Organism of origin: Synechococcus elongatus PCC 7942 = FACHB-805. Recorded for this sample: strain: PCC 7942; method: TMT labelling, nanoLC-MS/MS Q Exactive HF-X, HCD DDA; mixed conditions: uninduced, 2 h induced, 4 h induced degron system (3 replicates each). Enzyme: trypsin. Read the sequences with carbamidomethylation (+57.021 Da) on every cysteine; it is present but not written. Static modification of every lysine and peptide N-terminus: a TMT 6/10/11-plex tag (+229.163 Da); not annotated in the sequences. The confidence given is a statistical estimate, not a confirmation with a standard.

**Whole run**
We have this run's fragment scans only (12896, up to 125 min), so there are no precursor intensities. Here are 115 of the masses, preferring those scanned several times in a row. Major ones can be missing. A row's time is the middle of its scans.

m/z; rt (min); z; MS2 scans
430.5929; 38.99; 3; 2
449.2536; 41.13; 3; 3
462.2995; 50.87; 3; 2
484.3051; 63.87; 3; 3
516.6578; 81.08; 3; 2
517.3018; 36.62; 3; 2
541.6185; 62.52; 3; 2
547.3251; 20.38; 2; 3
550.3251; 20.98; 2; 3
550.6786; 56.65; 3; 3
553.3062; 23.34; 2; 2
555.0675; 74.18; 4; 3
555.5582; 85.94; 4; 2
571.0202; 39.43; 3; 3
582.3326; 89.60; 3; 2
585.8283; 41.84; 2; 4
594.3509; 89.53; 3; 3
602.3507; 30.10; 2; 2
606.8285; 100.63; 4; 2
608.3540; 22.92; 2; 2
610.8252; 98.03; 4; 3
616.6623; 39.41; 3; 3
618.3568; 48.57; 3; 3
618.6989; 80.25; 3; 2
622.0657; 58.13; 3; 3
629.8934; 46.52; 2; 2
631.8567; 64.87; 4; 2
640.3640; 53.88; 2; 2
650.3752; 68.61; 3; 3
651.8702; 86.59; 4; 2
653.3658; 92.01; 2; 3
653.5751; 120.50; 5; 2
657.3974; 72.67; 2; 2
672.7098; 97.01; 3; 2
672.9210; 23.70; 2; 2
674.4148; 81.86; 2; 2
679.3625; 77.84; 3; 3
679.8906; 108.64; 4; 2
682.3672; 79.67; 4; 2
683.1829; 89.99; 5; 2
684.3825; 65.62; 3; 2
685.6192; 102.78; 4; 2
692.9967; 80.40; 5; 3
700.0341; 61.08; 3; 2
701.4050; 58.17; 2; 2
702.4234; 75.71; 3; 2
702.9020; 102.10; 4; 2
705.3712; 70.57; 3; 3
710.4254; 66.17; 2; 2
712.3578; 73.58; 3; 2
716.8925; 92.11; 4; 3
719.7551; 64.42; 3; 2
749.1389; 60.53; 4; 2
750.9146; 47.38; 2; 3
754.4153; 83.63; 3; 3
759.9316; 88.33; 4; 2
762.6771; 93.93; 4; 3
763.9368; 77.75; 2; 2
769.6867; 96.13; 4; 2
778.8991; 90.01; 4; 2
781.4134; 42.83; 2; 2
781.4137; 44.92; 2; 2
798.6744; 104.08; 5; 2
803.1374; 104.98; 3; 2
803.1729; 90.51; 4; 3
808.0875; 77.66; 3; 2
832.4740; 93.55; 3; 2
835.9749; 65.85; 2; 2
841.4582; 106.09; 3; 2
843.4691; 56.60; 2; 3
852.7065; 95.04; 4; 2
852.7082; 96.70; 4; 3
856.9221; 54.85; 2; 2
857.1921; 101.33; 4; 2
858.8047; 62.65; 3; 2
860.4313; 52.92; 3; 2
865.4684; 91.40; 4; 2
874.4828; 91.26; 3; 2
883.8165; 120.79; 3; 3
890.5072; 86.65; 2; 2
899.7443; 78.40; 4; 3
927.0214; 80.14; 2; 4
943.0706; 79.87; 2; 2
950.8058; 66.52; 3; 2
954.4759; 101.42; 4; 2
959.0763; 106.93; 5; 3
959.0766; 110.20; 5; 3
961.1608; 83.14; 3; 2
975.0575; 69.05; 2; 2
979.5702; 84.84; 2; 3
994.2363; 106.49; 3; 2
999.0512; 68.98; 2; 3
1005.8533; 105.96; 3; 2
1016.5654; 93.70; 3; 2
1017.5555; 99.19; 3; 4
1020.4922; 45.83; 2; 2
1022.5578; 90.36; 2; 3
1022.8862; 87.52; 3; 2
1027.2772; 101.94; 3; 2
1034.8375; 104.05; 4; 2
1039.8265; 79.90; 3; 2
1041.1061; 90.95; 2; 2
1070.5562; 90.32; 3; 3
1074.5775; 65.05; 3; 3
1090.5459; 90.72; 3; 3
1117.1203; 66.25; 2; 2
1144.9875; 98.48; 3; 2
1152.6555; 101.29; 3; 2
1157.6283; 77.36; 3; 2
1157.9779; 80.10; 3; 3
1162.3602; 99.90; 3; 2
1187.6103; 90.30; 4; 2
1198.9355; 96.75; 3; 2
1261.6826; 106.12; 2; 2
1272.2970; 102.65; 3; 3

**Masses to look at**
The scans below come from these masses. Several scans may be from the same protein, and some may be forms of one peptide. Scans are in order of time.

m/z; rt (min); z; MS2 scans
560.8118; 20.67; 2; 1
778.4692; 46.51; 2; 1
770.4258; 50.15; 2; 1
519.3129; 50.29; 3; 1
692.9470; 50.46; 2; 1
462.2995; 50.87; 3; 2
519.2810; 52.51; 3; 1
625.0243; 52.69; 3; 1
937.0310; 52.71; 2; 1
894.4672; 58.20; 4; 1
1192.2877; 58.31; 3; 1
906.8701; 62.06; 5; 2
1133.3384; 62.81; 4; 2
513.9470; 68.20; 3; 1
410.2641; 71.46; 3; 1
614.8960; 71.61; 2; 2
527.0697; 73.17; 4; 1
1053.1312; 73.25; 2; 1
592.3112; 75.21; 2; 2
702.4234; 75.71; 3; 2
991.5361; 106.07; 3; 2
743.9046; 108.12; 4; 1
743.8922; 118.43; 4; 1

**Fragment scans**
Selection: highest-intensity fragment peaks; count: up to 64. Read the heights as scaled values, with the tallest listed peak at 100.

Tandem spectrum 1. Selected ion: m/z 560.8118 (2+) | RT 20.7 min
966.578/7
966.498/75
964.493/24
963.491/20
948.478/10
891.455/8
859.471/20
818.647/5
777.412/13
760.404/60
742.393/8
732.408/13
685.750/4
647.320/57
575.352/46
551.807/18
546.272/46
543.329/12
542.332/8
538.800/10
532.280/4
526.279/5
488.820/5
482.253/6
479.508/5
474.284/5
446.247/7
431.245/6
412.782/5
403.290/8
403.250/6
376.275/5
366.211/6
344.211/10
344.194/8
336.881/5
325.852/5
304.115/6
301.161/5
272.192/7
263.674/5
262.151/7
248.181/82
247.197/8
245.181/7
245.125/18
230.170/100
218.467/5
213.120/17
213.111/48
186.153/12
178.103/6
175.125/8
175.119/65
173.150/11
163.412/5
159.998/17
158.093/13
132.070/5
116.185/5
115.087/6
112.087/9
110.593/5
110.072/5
Peak identities:
  230.170 intact tag
  175.119 y1
  760.404 b5
  647.320 b4
  546.272 b3
  575.352 y5
  859.471 b6
  551.807 precursor-H2O²⁺
  245.125 y2-NH3
  732.408 a5
  777.412 y7
  158.093 y1-NH3
  344.211 b1
  112.087 immonium R-NH3
  344.194 y3-NH3
  742.393 b5-H2O
  262.151 y2
  431.245 b2
  304.115 internal-SDT
  403.250 a2
Assignment: NSDTIVSR
Confidence: 99%
Lower-ranked matches: -

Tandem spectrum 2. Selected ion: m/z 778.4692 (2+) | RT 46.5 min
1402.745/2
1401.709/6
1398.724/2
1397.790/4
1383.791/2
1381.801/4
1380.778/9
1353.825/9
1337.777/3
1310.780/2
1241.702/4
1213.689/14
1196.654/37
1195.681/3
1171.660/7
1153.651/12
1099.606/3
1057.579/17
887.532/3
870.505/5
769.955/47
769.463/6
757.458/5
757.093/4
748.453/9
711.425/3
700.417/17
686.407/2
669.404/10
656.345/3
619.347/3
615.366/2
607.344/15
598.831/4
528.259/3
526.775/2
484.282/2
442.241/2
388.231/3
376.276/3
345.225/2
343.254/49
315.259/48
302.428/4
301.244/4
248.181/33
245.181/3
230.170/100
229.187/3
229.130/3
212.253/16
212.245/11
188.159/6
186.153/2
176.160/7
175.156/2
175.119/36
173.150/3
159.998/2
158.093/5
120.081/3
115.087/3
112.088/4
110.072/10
Peak identities:
  230.170 intact tag
  343.254 b1
  315.259 a1
  769.955 precursor-NH3²⁺
  1196.654 y11-NH3
  175.119 y1
  607.344 y11²⁺
  1213.689 y11
  669.404 y6
  769.463 precursor-H2O²⁺
  158.093 y1-NH3
  870.505 b6-NH3
  598.831 y11-NH3²⁺
  112.088 immonium R-NH3
  229.130 y2-NH3
  1099.606 y10-NH3
  887.532 b6
  1195.681 y11-H2O
  120.081 immonium F
  345.225 y3
  484.282 b7-NH3²⁺
  1310.780 b10
  442.241 y4-NH3
Assignment: IPSGFRPINVAR
Confidence: 90%
Lower-ranked matches: -

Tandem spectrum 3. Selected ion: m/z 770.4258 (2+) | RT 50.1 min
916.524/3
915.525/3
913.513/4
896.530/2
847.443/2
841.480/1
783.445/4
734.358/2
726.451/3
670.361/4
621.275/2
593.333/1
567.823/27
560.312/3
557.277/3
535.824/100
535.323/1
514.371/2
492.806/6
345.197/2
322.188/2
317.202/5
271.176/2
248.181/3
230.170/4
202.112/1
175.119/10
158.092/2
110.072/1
Peak identities:
  175.119 y1
  317.202 b1
  230.170 intact tag
  271.176 y2-NH3
  158.092 y1-NH3
Assignment: SLRDMSWFLR
Confidence: 60%
Lower-ranked matches: -

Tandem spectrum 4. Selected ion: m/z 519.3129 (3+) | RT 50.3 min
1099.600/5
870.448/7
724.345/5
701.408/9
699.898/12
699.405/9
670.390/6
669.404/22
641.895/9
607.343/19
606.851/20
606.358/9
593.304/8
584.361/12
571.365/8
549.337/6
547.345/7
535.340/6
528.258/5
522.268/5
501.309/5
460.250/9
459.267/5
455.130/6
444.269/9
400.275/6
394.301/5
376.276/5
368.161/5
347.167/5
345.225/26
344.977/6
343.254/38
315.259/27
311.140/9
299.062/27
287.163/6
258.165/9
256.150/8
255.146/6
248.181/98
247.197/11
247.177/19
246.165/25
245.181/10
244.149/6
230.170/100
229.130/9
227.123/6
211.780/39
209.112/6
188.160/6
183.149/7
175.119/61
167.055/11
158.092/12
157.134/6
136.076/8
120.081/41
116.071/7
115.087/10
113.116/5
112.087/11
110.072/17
Same neutral mass as scan 2, in a different charge state, but 4 min later. Shared peaks include scan 2's b1, y1, y3, y6 and y11²⁺.
Peak identities:
  230.170 intact tag
  175.119 y1
  120.081 immonium F
  343.254 b1
  315.259 a1
  345.225 y3
  669.404 y6
  607.343 y11²⁺
  584.361 b4
  158.092 y1-NH3
  112.087 immonium R-NH3
  606.358 b9²⁺
  229.130 y2-NH3
  444.269 b6²⁺
  549.337 b8²⁺
  459.267 y4
  1099.600 y10-NH3
Assignment: IPSGFRPINVAR
Confidence: 99%
Lower-ranked matches: -

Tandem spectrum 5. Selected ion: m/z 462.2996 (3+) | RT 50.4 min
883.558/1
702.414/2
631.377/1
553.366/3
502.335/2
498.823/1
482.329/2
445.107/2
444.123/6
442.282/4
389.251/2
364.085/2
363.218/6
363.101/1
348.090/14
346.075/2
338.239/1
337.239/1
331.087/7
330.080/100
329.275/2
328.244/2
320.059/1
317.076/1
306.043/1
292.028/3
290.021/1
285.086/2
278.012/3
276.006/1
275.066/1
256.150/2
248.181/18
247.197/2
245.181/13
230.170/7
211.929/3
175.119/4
Peak identities:
  230.170 intact tag
  442.282 b6²⁺
  175.119 y1
  553.366 b3-NH3
  702.414 y6
  482.329 b2-NH3
  502.335 y4
  389.251 y3
  883.558 b6
  631.377 y5
  498.823 b7²⁺
Assignment: RLAIAEIITR
Confidence: 90%
Lower-ranked matches: -

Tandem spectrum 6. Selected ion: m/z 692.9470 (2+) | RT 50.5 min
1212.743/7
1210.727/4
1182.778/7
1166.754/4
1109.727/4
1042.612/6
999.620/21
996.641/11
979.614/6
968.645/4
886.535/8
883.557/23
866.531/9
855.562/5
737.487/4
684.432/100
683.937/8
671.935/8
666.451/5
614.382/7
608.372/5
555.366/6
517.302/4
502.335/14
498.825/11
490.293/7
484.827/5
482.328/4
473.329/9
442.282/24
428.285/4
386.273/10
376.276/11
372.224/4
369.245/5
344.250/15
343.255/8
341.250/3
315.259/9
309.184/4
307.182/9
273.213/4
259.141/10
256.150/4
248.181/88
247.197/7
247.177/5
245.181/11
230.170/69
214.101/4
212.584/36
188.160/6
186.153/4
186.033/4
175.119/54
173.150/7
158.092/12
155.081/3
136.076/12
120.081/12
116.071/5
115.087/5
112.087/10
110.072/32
Same neutral mass as scan 5, at another charge and at about the same time. Recurring here: scan 5's b6, b6²⁺, b7²⁺, y1 and y4.
Peak identities:
  684.432 precursor-NH3²⁺
  230.170 intact tag
  175.119 y1
  442.282 b6²⁺
  883.557 b6
  999.620 y9
  502.335 y4
  158.092 y1-NH3
  996.641 b7
  498.825 b7²⁺
  386.273 b1
  259.141 y2-NH3
  112.087 immonium R-NH3
  866.531 b6-NH3
  683.937 precursor-H2O²⁺
  886.535 y8
  555.366 b8²⁺
  979.614 b7-NH3
  855.562 a6
  369.245 b5-NH3²⁺
  666.451 b4-NH3
  372.224 y3-NH3
  968.645 a7
  1109.727 b8
  737.487 b5-NH3
  482.328 b2-NH3
Assignment: RLAIAEIITR
Confidence: 99%
Lower-ranked matches: -

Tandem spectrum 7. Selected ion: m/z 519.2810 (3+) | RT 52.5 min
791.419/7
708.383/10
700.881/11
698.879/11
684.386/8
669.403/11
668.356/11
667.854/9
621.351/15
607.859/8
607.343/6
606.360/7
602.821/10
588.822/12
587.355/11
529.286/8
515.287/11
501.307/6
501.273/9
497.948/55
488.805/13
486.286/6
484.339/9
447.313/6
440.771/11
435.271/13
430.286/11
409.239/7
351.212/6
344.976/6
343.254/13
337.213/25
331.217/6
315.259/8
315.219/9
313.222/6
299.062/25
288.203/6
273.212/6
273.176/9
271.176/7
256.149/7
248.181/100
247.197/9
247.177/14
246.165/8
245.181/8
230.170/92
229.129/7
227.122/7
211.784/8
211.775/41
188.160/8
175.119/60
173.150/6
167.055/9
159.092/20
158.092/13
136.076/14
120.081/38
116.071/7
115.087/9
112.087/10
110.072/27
Peak identities:
  230.170 intact tag
  175.119 y1
  497.948 precursor-CH4SO³⁺
  120.081 immonium F
  159.092 immonium W
  621.351 y4
  158.092 y1-NH3
  435.271 y3
  430.286 b2
  708.383 y5
  112.087 immonium R-NH3
  684.386 b4-NH3
  271.176 y2-NH3
  791.419 y6-CH4SO
  351.212 b4²⁺
  288.203 y2
Assignment: SLRDM(ox)SWFLR
Confidence: 98%
Lower-ranked matches: -

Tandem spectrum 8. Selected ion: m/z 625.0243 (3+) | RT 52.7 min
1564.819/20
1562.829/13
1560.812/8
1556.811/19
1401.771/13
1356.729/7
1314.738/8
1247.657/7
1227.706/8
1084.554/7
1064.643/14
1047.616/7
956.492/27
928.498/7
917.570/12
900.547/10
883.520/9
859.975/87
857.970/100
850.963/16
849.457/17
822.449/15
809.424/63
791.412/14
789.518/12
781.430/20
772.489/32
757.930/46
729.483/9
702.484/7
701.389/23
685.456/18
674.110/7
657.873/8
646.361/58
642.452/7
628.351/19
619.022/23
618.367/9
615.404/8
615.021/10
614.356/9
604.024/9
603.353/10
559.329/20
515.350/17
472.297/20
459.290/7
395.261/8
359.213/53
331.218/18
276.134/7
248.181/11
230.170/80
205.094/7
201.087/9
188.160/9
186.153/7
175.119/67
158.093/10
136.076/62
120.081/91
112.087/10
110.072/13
Peak identities:
  120.081 immonium F
  230.170 intact tag
  175.119 y1
  809.424 b5
  136.076 immonium Y
  646.361 b4
  359.213 b1
  757.930 y11²⁺
  772.489 y5-NH3
  956.492 b6
  701.389 y10²⁺
  619.022 precursor-H2O³⁺
  781.430 a5
  559.329 b3
  472.297 b2
  628.351 b4-H2O
  331.218 a1
  685.456 y4-NH3
  515.350 y2-NH3
  791.412 b5-H2O
  1064.643 y7
  1401.771 y10
  917.570 y6
  789.518 y5
  900.547 y6-NH3
  158.093 y1-NH3
  112.087 immonium R-NH3
  614.356 y8²⁺
  618.367 a4
  1227.706 y8
  395.261 y5²⁺
  1314.738 y9
  657.873 y9²⁺
  615.404 internal-SGLK
  1047.616 y7-NH3
  276.134 internal-FQ
  702.484 y4
  928.498 a6
  1084.554 b7
  459.290 y6²⁺
Assignment: ELSSYFQSGLKR
Confidence: 99%
Lower-ranked matches: -

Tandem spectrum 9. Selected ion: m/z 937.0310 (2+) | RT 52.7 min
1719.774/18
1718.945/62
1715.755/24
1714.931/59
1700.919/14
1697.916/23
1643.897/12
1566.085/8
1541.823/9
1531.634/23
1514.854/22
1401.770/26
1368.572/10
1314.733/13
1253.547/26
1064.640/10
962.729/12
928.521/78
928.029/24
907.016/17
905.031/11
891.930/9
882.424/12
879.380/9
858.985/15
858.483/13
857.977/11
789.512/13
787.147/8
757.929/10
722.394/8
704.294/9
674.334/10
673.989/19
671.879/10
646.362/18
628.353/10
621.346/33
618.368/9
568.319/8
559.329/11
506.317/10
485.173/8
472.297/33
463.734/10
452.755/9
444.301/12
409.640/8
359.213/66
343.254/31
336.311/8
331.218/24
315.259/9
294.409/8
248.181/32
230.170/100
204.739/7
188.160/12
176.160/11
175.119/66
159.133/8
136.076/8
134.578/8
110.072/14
Same neutral mass as scan 8, at another charge and at about the same time. The peaks in common include that scan's b3, b4, y1, y5, y7, y9, y10 and y11²⁺.
Peak identities:
  230.170 intact tag
  928.521 precursor-NH3²⁺
  175.119 y1
  359.213 b1
  472.297 b2
  1401.770 y10
  928.029 precursor-H2O²⁺
  331.218 a1
  1514.854 y11
  646.362 b4
  789.512 y5
  1314.733 y9
  444.301 a2
  559.329 b3
  628.353 b4-H2O
  1064.640 y7
  757.929 y11²⁺
  618.368 a4
  136.076 immonium Y
Assignment: ELSSYFQSGLKR
Confidence: 99%
Lower-ranked matches: -

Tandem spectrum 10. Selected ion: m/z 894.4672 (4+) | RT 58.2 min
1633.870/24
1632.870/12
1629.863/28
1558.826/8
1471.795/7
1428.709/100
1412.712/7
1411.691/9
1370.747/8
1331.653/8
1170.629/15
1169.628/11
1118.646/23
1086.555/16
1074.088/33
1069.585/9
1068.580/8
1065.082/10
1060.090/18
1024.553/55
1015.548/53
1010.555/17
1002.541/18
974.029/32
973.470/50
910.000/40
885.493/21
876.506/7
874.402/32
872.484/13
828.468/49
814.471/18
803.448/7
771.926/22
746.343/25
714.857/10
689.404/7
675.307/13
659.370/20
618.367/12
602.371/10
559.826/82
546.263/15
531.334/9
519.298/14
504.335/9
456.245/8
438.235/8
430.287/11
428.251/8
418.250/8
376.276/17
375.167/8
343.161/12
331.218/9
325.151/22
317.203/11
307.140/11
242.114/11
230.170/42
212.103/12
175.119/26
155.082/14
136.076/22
Peak identities:
  1428.709 y13
  1024.553 b18²⁺
  1015.548 b18-H2O²⁺
  973.470 y8
  828.468 b15²⁺
  230.170 intact tag
  910.000 b16²⁺
  1074.088 b19²⁺
  974.029 b17²⁺
  874.402 y7
  175.119 y1
  746.343 y6
  771.926 b14²⁺
  136.076 immonium Y
  659.370 b12²⁺
  1086.555 y9
  546.263 y4
  155.082 internal-PG
  675.307 y5
  343.161 internal-PGST
  430.287 b2
  242.114 internal-PGS
  1065.082 b19-H2O²⁺
  602.371 b4
  714.857 y13²⁺
  1411.691 y13-NH3
  531.334 b3
  331.218 b1
  456.245 internal-PGSTI
  1331.653 y12
  689.404 b5
  803.448 b7
Assignment: TVTASGGSSLARPQLYQTVPGSTIVQAEQQDR
Confidence: 99%
Lower-ranked matches: -

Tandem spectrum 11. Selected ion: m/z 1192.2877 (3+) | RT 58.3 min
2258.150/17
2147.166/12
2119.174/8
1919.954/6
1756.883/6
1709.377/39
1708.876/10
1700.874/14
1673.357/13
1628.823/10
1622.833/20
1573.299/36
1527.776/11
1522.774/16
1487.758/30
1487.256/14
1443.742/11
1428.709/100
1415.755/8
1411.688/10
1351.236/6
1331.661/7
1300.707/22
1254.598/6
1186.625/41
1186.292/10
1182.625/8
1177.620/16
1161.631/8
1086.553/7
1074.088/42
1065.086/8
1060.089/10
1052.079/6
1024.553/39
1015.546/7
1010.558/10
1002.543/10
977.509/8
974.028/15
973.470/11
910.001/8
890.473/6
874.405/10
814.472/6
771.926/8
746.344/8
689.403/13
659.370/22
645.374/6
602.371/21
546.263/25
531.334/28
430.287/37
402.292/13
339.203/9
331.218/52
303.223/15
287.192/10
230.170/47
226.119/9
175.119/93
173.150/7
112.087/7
The same neutral mass as scan 10, at another charge and at about the same time. The peaks in common include scan 10's y1, y4, y6, y7, y8, y9, y12 and y13.
Peak identities:
  1428.709 y13
  175.119 y1
  331.218 b1
  230.170 intact tag
  1074.088 b19²⁺
  1186.625 precursor-NH3³⁺
  1024.553 b18²⁺
  430.287 b2
  1573.299 y30²⁺
  1487.758 y28²⁺ 13C
  531.334 b3
  546.263 y4
  659.370 b12²⁺
  1300.707 b12-NH3
  602.371 b4
  1622.833 y31²⁺
  2258.150 y20
  1522.774 y29²⁺
  974.028 b17²⁺
  303.223 a1
  1487.256 y28²⁺
  1700.874 b31²⁺
  689.403 b5
  402.292 a2
  2147.166 b19
  1443.742 y27²⁺
  1527.776 y14
  973.470 y8
  1186.292 precursor-H2O³⁺
  1628.823 y15
  874.405 y7
  1411.688 y13-NH3
  226.119 internal-PQ
  339.203 internal-PQL
  1065.086 b19-H2O²⁺
  746.344 y6
  771.926 b14²⁺
  977.509 b9
  1161.631 b11
  2119.174 a19
  910.001 b16²⁺
  1015.546 b18-H2O²⁺
  1086.553 y9
  112.087 immonium R-NH3
  1331.661 y12
  890.473 b8
  1351.236 b25²⁺
  1919.954 y17
  1756.883 y16
Assignment: TVTASGGSSLARPQLYQTVPGSTIVQAEQQDR
Confidence: 99%
Lower-ranked matches: -

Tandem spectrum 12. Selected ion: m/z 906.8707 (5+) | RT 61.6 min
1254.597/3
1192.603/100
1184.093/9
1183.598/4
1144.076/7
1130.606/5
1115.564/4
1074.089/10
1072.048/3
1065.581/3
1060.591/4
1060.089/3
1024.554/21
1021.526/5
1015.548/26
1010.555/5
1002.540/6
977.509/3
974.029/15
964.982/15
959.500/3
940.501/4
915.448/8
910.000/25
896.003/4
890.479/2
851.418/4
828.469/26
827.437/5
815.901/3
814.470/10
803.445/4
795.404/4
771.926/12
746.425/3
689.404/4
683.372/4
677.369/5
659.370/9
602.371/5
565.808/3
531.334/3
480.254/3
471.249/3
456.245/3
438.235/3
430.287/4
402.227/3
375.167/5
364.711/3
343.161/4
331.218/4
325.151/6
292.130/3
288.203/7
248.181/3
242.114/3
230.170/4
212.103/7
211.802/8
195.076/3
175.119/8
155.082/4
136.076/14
Compared with scan 11, the neutral mass is about 955.48 Da heavier. Recurring here: that scan's b9, b12²⁺, b14²⁺, b16²⁺, b17²⁺, b18²⁺, b19²⁺ and y1.
Peak identities:
  1192.603 y21²⁺
  828.469 b15²⁺
  1015.548 b18-H2O²⁺
  910.000 b16²⁺
  1024.554 b18²⁺
  974.029 b17²⁺
  964.982 y16²⁺
  136.076 immonium Y
  771.926 b14²⁺
  1074.089 b19²⁺
  659.370 b12²⁺
  1184.093 y21-NH3²⁺
  915.448 y15²⁺
  175.119 y1
  1144.076 y20²⁺
  288.203 y2
  1130.606 y9
  602.371 b4
  1021.526 y17²⁺
  827.437 y7
  1115.564 y19²⁺
  851.418 y14²⁺
  430.287 b2
  803.445 b7
  795.404 y21³⁺
  1183.598 y21-H2O²⁺
  343.161 internal-PGST
  230.170 intact tag
  331.218 b1
  689.404 b5
  155.082 internal-PG
  456.245 internal-PGSTI
  242.114 internal-PGS
  565.808 y9²⁺
  1072.048 y18²⁺
  531.334 b3
  977.509 b9
  959.500 b9-H2O
  815.901 y13²⁺
  292.130 internal-YQ
  746.425 b6
  1065.581 b19-NH3²⁺
  890.479 b8
Assignment: TVTASGGSSLARPQLYQTVPGSTIVQAEQQDRFPQQGELR
Confidence: 99%
Lower-ranked matches: -

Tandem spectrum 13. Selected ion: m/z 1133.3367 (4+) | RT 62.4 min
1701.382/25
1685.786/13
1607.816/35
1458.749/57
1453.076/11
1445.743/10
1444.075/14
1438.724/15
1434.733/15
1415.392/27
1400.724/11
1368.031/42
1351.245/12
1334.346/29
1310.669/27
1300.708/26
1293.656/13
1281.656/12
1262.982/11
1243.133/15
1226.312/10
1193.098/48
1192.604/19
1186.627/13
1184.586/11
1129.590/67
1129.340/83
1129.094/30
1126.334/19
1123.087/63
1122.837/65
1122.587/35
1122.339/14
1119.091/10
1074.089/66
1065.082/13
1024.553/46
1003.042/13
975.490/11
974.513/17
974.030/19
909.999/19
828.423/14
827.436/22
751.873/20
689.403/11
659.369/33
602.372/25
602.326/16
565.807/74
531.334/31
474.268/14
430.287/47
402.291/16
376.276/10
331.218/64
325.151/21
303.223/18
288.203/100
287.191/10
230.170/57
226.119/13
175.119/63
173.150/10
Same neutral mass as scan 12, in a different charge state. Shared peaks include scan 12's b17²⁺, b18²⁺, b19²⁺, y1, y2, y7, y9²⁺ and y21²⁺.
Peak identities:
  288.203 y2
  1129.340 precursor-NH3⁴⁺ 13C
  565.807 y9²⁺
  1129.590 precursor-NH3⁴⁺ 13C2
  1074.089 b19²⁺
  331.218 b1
  175.119 y1
  230.170 intact tag
  1193.098 y21²⁺ 13C
  430.287 b2
  1024.553 b18²⁺
  659.369 b12²⁺
  531.334 b3
  1129.094 precursor-NH3⁴⁺
  1300.708 b12-NH3
  602.372 b4
  827.436 y7
  909.999 b16²⁺
  1192.604 y21²⁺
  974.030 b17²⁺
  303.223 a1
  974.513 y8
  602.326 y5
  402.291 a2
  828.423 y22³⁺
  474.268 y4
  1065.082 b19-H2O²⁺
  226.119 internal-PQ
  1351.245 b25²⁺
  1400.724 y39³⁺
  689.403 b5
Assignment: TVTASGGSSLARPQLYQTVPGSTIVQAEQQDRFPQQGELR
Confidence: 90%
Lower-ranked matches: -

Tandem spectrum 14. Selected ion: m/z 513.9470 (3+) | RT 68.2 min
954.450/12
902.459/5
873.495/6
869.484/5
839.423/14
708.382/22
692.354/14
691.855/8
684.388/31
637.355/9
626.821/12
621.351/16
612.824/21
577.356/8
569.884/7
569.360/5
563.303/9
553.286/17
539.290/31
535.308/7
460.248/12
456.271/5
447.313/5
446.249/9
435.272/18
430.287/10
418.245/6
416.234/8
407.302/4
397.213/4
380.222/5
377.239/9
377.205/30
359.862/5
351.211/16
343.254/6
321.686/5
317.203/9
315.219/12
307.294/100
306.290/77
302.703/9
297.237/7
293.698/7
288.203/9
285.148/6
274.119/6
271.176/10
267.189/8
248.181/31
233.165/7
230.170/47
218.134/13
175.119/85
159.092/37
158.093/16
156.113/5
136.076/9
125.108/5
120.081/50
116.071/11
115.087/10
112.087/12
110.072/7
Compared with scan 7, the neutral mass is about 16.00 Da lighter. The peaks in common include scan 7's b2, b4²⁺, y1, y2, y3, y4 and y5.
Peak identities:
  175.119 y1
  120.081 immonium F
  230.170 intact tag
  159.092 immonium W
  684.388 b4-NH3
  708.382 y5
  435.272 y3
  553.286 b7²⁺
  158.093 y1-NH3
  621.351 y4
  351.211 b4²⁺
  839.423 y6
  112.087 immonium R-NH3
  954.450 y7
  626.821 b8²⁺
  460.248 b6²⁺
  271.176 y2-NH3
  430.287 b2
  288.203 y2
  317.203 b1
  293.698 b3²⁺
  274.119 internal-SW
  418.245 y3-NH3
  569.360 b3-NH3
  902.459 b6-NH3
Assignment: SLRDMSWFLR
Confidence: 99%
Lower-ranked matches: -

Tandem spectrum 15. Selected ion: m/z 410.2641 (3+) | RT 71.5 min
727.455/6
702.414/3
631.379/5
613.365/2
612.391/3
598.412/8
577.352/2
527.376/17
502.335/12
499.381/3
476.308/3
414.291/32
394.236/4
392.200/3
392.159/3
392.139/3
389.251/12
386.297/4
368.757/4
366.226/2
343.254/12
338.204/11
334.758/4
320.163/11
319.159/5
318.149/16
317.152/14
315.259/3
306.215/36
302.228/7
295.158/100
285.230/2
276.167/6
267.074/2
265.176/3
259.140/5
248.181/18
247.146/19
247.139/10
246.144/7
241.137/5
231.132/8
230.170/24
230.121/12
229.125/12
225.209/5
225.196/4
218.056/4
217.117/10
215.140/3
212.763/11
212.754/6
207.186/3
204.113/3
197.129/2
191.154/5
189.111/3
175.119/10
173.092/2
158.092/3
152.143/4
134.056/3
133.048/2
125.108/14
Relative to scan 5, this peptide measures about 156.11 Da lighter. Shared peaks include scan 5's y1, y3, y4, y5 and y6. Shifted by that mass: scan 5's b6 to 727.455 (b5 here).
Peak identities:
  414.291 b2
  230.170 intact tag
  527.376 b3
  502.335 y4
  343.254 b1
  389.251 y3
  175.119 y1
  598.412 b4
  276.167 y2
  727.455 b5
  631.379 y5
  259.140 y2-NH3
  386.297 a2
  702.414 y6
  499.381 a3
  315.259 a1
  158.092 y1-NH3
  613.365 y5-H2O
Assignment: LAIAEIITR
Confidence: 99%
Lower-ranked matches: -

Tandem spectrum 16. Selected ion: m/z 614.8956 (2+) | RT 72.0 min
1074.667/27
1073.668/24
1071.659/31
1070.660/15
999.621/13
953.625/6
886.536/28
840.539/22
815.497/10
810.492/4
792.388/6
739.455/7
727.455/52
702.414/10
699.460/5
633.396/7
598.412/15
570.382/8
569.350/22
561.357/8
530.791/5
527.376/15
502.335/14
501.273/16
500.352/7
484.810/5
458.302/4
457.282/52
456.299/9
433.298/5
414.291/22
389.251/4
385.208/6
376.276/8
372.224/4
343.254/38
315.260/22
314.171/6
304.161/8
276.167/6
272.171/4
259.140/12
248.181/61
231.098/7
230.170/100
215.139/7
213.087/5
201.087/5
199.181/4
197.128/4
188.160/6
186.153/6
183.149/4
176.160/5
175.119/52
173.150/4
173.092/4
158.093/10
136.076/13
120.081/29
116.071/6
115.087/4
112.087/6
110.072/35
Same neutral mass as scan 15, in a different charge state. Recurring here: scan 15's b3, b4, b5, y1, y2, y3, y4 and y6.
Peak identities:
  230.170 intact tag
  727.455 b5
  175.119 y1
  343.254 b1
  886.536 y8
  840.539 b6
  414.291 b2
  315.260 a1
  598.412 b4
  527.376 b3
  502.335 y4
  259.140 y2-NH3
  158.093 y1-NH3
  702.414 y6
  815.497 y7
  314.171 internal-IAE
  112.087 immonium R-NH3
  953.625 b7
  385.208 internal-AIAE
  276.167 y2
  699.460 a5
  389.251 y3
  372.224 y3-NH3
Assignment: LAIAEIITR
Confidence: 99%
Lower-ranked matches: -

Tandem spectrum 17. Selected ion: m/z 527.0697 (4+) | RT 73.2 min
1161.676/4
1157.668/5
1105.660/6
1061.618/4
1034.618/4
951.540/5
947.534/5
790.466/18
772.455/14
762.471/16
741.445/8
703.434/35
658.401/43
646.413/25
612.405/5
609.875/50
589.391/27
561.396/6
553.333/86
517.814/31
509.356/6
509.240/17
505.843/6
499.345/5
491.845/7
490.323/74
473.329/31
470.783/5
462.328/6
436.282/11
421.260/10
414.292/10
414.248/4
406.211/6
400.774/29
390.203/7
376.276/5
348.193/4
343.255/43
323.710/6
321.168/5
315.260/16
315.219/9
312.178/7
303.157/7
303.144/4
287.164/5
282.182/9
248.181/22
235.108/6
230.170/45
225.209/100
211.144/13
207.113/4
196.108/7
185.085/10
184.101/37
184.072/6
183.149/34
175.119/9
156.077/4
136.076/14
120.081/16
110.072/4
Peak identities:
  553.333 y7²⁺
  490.323 b2
  609.875 y8²⁺
  230.170 intact tag
  343.255 b1
  658.401 y9²⁺
  703.434 b5
  183.149 internal-PL-CO
  473.329 y2
  517.814 y6²⁺
  589.391 b3
  646.413 b4
  790.466 b6
  120.081 immonium F
  315.260 a1
  762.471 a6
  772.455 b6-H2O
  136.076 immonium Y
  211.144 internal-PL
  436.282 y5²⁺
  282.182 internal-PLA
  315.219 y3²⁺
  741.445 y4-NH3
  462.328 a2
  1105.660 y7
  561.396 a3
  235.108 internal-AY
  612.405 y3-NH3
  376.276 y1
  1034.618 y6
  348.193 internal-LAY
  207.113 internal-AY-CO
Assignment: IFVGGSPLAYIERPK
Confidence: 99%
Lower-ranked matches: -

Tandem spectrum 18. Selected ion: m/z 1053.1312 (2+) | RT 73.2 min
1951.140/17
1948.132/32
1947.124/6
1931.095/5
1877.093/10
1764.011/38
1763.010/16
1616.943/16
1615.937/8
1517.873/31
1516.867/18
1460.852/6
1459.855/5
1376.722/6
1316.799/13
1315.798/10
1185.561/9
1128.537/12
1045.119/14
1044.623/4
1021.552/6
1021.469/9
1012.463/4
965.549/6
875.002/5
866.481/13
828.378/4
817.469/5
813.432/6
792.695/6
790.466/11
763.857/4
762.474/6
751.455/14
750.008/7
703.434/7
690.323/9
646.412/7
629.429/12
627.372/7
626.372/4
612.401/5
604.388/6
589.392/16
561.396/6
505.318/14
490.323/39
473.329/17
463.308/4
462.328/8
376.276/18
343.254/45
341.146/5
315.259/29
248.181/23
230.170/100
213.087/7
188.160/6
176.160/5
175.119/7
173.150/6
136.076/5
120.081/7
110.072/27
Same neutral mass as scan 17, in a different charge state and at about the same time. The peaks in common include that scan's b1, b2, b3, b4, b5, b6, y1 and y2.
Peak identities:
  230.170 intact tag
  343.254 b1
  490.323 b2
  1517.873 y12 13C
  315.259 a1
  376.276 y1
  1516.867 y12
  473.329 y2
  589.392 b3
  1763.010 y14
  1316.799 y9 13C
  629.429 y3
  790.466 b6
  1315.798 y9
  1615.937 y13
  462.328 a2
  120.081 immonium F
  646.412 b4
  703.434 b5
  762.474 a6
  561.396 a3
  1460.852 y11 13C
  1459.855 y11
  136.076 immonium Y
  612.401 y3-NH3
  1044.623 precursor-NH3²⁺
Assignment: IFVGGSPLAYIERPK
Confidence: 99%
Lower-ranked matches: -

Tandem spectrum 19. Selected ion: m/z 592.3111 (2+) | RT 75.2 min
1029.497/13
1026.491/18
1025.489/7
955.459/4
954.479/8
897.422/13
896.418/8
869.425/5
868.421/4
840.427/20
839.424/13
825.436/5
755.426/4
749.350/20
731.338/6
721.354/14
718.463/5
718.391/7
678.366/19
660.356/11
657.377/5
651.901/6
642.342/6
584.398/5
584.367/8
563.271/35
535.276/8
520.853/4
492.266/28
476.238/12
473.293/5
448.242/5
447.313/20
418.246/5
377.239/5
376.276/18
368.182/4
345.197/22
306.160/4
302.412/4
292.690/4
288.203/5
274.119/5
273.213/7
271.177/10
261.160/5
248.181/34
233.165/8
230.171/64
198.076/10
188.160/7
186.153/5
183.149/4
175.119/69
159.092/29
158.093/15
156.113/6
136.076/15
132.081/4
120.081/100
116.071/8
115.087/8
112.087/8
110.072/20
Compared with scan 14, the neutral mass is about 356.21 Da lighter. The peaks in common include that scan's y1, y2 and y6.
Peak identities:
  120.081 immonium F
  175.119 y1
  230.171 intact tag
  563.271 b3
  159.092 immonium W
  345.197 b1
  749.350 b4
  158.093 y1-NH3
  721.354 a4
  839.424 y6
  476.238 b2
  271.177 y2-NH3
  535.276 a3
  112.087 immonium R-NH3
  896.418 b5
  233.165 internal-FL-CO
  731.338 b4-H2O
  261.160 internal-FL
  288.203 y2
  418.246 y3-NH3
  448.242 a2
  274.119 internal-SW
  868.421 a5
Assignment: DMSWFLR
Confidence: 99%
Lower-ranked matches: -

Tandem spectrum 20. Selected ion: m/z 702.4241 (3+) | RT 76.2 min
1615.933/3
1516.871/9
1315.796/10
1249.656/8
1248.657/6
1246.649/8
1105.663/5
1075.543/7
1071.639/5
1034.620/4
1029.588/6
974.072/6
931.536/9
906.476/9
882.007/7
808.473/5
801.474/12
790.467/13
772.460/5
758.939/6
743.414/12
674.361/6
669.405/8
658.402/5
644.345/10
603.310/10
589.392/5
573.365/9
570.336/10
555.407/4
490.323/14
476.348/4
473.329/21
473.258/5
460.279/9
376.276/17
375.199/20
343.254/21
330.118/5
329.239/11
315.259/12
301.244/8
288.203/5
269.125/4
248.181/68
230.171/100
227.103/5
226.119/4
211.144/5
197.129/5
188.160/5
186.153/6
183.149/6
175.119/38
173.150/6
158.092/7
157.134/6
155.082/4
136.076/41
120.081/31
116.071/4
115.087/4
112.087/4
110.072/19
The same neutral mass as scan 17, at another charge, but 3 min later. Shared peaks include scan 17's b2, b3, b6, y1, y2, y6, y7 and y9²⁺.
Peak identities:
  230.171 intact tag
  136.076 immonium Y
  120.081 immonium F
  473.329 y2
  343.254 b1
  376.276 y1
  490.323 b2
  790.467 b6
  315.259 a1
  1315.796 y9
  1516.871 y12
  882.007 y14²⁺
  758.939 y12²⁺
  808.473 y13²⁺
  658.402 y9²⁺
  1105.663 y7
  772.460 b6-H2O
  1071.639 b9
  589.392 b3
  1034.620 y6
  112.087 immonium R-NH3
  1615.933 y13
Assignment: IFVGGSPLAYIERPK
Confidence: 99%
Lower-ranked matches: -

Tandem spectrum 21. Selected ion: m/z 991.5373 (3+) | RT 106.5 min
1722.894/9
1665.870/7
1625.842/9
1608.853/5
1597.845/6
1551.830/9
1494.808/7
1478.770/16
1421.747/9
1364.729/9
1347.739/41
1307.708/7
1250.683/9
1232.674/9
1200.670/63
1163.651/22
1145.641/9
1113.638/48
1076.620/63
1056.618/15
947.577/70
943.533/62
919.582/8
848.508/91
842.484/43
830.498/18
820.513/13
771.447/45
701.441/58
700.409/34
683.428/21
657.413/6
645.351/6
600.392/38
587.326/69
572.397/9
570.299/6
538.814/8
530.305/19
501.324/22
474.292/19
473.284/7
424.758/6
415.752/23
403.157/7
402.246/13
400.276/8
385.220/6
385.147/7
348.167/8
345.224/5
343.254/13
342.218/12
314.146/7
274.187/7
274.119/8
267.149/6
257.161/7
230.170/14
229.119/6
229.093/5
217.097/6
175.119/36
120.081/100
Peak identities:
  120.081 immonium F
  848.508 b6
  947.577 b7
  587.326 y7
  1076.620 b8
  1200.670 y14
  943.533 y11
  701.441 b5
  1113.638 y13
  771.447 y9
  842.484 y10
  1347.739 y15
  600.392 b4
  175.119 y1
  700.409 y8
  1163.651 b9
  501.324 b3
  683.428 b5-H2O
  530.305 y6
  830.498 b6-H2O
  1478.770 b14
  1056.618 y12
  230.170 intact tag
  402.246 y4
  343.254 b1
  820.513 a6
  1722.894 y20
  1232.674 b10-H2O
  1551.830 y17
  1625.842 b15
  572.397 a4
  1145.641 b9-H2O
  1250.683 b10
  1364.729 b12
  1421.747 b13
  919.582 a7
  400.276 b2
  1494.808 y16
  1307.708 b11
  257.161 y2-NH3
  473.284 y5
  1665.870 y19
  274.187 y2
  1597.845 a15
  385.220 y4-NH3
  570.299 y7-NH3
  229.119 internal-VE
  229.093 internal-GGGG
  1608.853 y18
  345.224 y3
Assignment: LGTVTFVESSGGGGFFSGLTAALGGAGAVR
Confidence: 90%
Lower-ranked matches: -

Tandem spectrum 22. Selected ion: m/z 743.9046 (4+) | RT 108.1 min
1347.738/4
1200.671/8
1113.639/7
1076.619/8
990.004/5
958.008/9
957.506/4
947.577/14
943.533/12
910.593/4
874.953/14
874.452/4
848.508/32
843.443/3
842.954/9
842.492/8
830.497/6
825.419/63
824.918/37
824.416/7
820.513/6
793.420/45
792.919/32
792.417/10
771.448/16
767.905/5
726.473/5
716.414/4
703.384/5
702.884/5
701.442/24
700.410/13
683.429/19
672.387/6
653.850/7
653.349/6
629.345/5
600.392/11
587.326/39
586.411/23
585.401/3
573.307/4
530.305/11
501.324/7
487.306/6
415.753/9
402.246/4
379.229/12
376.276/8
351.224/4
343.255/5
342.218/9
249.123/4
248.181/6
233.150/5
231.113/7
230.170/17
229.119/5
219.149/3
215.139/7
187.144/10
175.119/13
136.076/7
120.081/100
Same neutral mass as scan 21, in a different charge state, but 2 min later. The peaks in common include that scan's y7, y8, y9, y10, y11, y13, y14 and y15.
Peak identities:
  120.081 immonium F
  587.326 y7
  848.508 b6
  701.442 b5
  683.429 b5-H2O
  230.170 intact tag
  771.448 y9
  947.577 b7
  175.119 y1
  700.410 y8
  943.533 y11
  600.392 b4
  530.305 y6
  187.144 internal-LT-CO
  1076.619 b8
  1200.671 y14
  842.492 y10
  501.324 b3
  215.139 internal-LT
  1113.639 y13
  231.113 internal-TF-H2O
  830.497 b6-H2O
  820.513 a6
  767.905 y17-NH3²⁺
  229.119 internal-VE
  343.255 b1
  402.246 y4
  249.123 internal-TF
  1347.738 y15
Assignment: LGTVTFVESSGGGGFFSGLTAALGGAGAVR
Confidence: 90%
Lower-ranked matches: -

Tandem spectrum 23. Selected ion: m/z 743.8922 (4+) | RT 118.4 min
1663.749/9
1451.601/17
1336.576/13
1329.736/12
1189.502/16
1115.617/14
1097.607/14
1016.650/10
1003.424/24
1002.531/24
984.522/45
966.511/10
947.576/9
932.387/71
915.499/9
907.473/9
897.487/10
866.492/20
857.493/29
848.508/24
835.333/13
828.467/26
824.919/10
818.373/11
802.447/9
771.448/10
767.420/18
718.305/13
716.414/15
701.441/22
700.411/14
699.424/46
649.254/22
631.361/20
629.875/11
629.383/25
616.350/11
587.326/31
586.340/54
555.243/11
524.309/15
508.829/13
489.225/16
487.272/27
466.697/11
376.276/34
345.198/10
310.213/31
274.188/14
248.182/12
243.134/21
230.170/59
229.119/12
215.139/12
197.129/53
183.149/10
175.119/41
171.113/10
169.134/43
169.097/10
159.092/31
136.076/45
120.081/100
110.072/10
Same precursor as scan 22, but 10 min later. The peaks in common include that scan's b5, b6, b7, y1, y7, y8 and y9.
Peak identities:
  120.081 immonium F
  230.170 intact tag
  175.119 y1
  587.326 y7
  848.508 b6
  701.441 b5
  767.420 y17-H2O²⁺
  700.411 y8
  274.188 y2
  1329.736 y15-H2O
  771.448 y9
  824.919 y19-NH3²⁺
  947.576 b7
Assignment: LGTVTFVESSGGGGFFSGLTAALGGAGAVR
Confidence: 90%
Lower-ranked matches: -
Likely also present: QEVLESSIPVLVDFWAPWCGPCR [z=4] - b2 487.272, y4 489.225, b3 586.340, y5 649.254, b4 699.424, b5 828.467, y6 835.333, b6 915.499, y7 932.387, b7 1002.531, y8 1003.424, b8 1115.617, y9 1189.502, y10 1336.576, y11 1451.601, y13 1663.749

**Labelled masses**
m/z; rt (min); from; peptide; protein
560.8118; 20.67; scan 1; NSDTIVSR; apcE
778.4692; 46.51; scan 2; IPSGFRPINVAR; apcE
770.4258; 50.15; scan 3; SLRDMSWFLR (uncertain); apcE, if the peptide is right
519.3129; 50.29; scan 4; IPSGFRPINVAR; apcE
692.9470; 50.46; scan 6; RLAIAEIITR; apcE
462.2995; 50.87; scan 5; RLAIAEIITR; apcE
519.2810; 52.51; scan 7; SLRDM(ox)SWFLR; apcE
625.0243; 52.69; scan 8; ELSSYFQSGLKR; apcE
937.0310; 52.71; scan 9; ELSSYFQSGLKR; apcE
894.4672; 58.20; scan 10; TVTASGGSSLARPQLYQTVPGSTIVQAEQQDR; apcE
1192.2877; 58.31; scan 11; TVTASGGSSLARPQLYQTVPGSTIVQAEQQDR; apcE
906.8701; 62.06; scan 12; TVTASGGSSLARPQLYQTVPGSTIVQAEQQDRFPQQGELR; apcE
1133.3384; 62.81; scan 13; TVTASGGSSLARPQLYQTVPGSTIVQAEQQDRFPQQGELR; apcE
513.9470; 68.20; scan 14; SLRDMSWFLR; apcE
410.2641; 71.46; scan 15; LAIAEIITR; apcE
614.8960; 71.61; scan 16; LAIAEIITR; apcE
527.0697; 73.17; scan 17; IFVGGSPLAYIERPK; apcE
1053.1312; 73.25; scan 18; IFVGGSPLAYIERPK; apcE
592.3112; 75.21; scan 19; DMSWFLR; apcE
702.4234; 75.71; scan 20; IFVGGSPLAYIERPK; apcE
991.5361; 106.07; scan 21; LGTVTFVESSGGGGFFSGLTAALGGAGAVR; apcE
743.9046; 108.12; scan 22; LGTVTFVESSGGGGFFSGLTAALGGAGAVR; apcE
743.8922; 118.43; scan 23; LGTVTFVESSGGGGFFSGLTAALGGAGAVR; apcE

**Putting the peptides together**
- Scans 1, 2, 4, 5, 6, 7, 8, 9, 10, 11, 12, 13, 14, 15, 16, 17, 18, 19, 20, 21, 22 and 23: 11 peptides of Phycobiliprotein ApcE (apcE, P28035). These scans cover residues 2-70, 75-89, 108-149 and 158-167 of its 705 residues. Scan 3 may belong here too.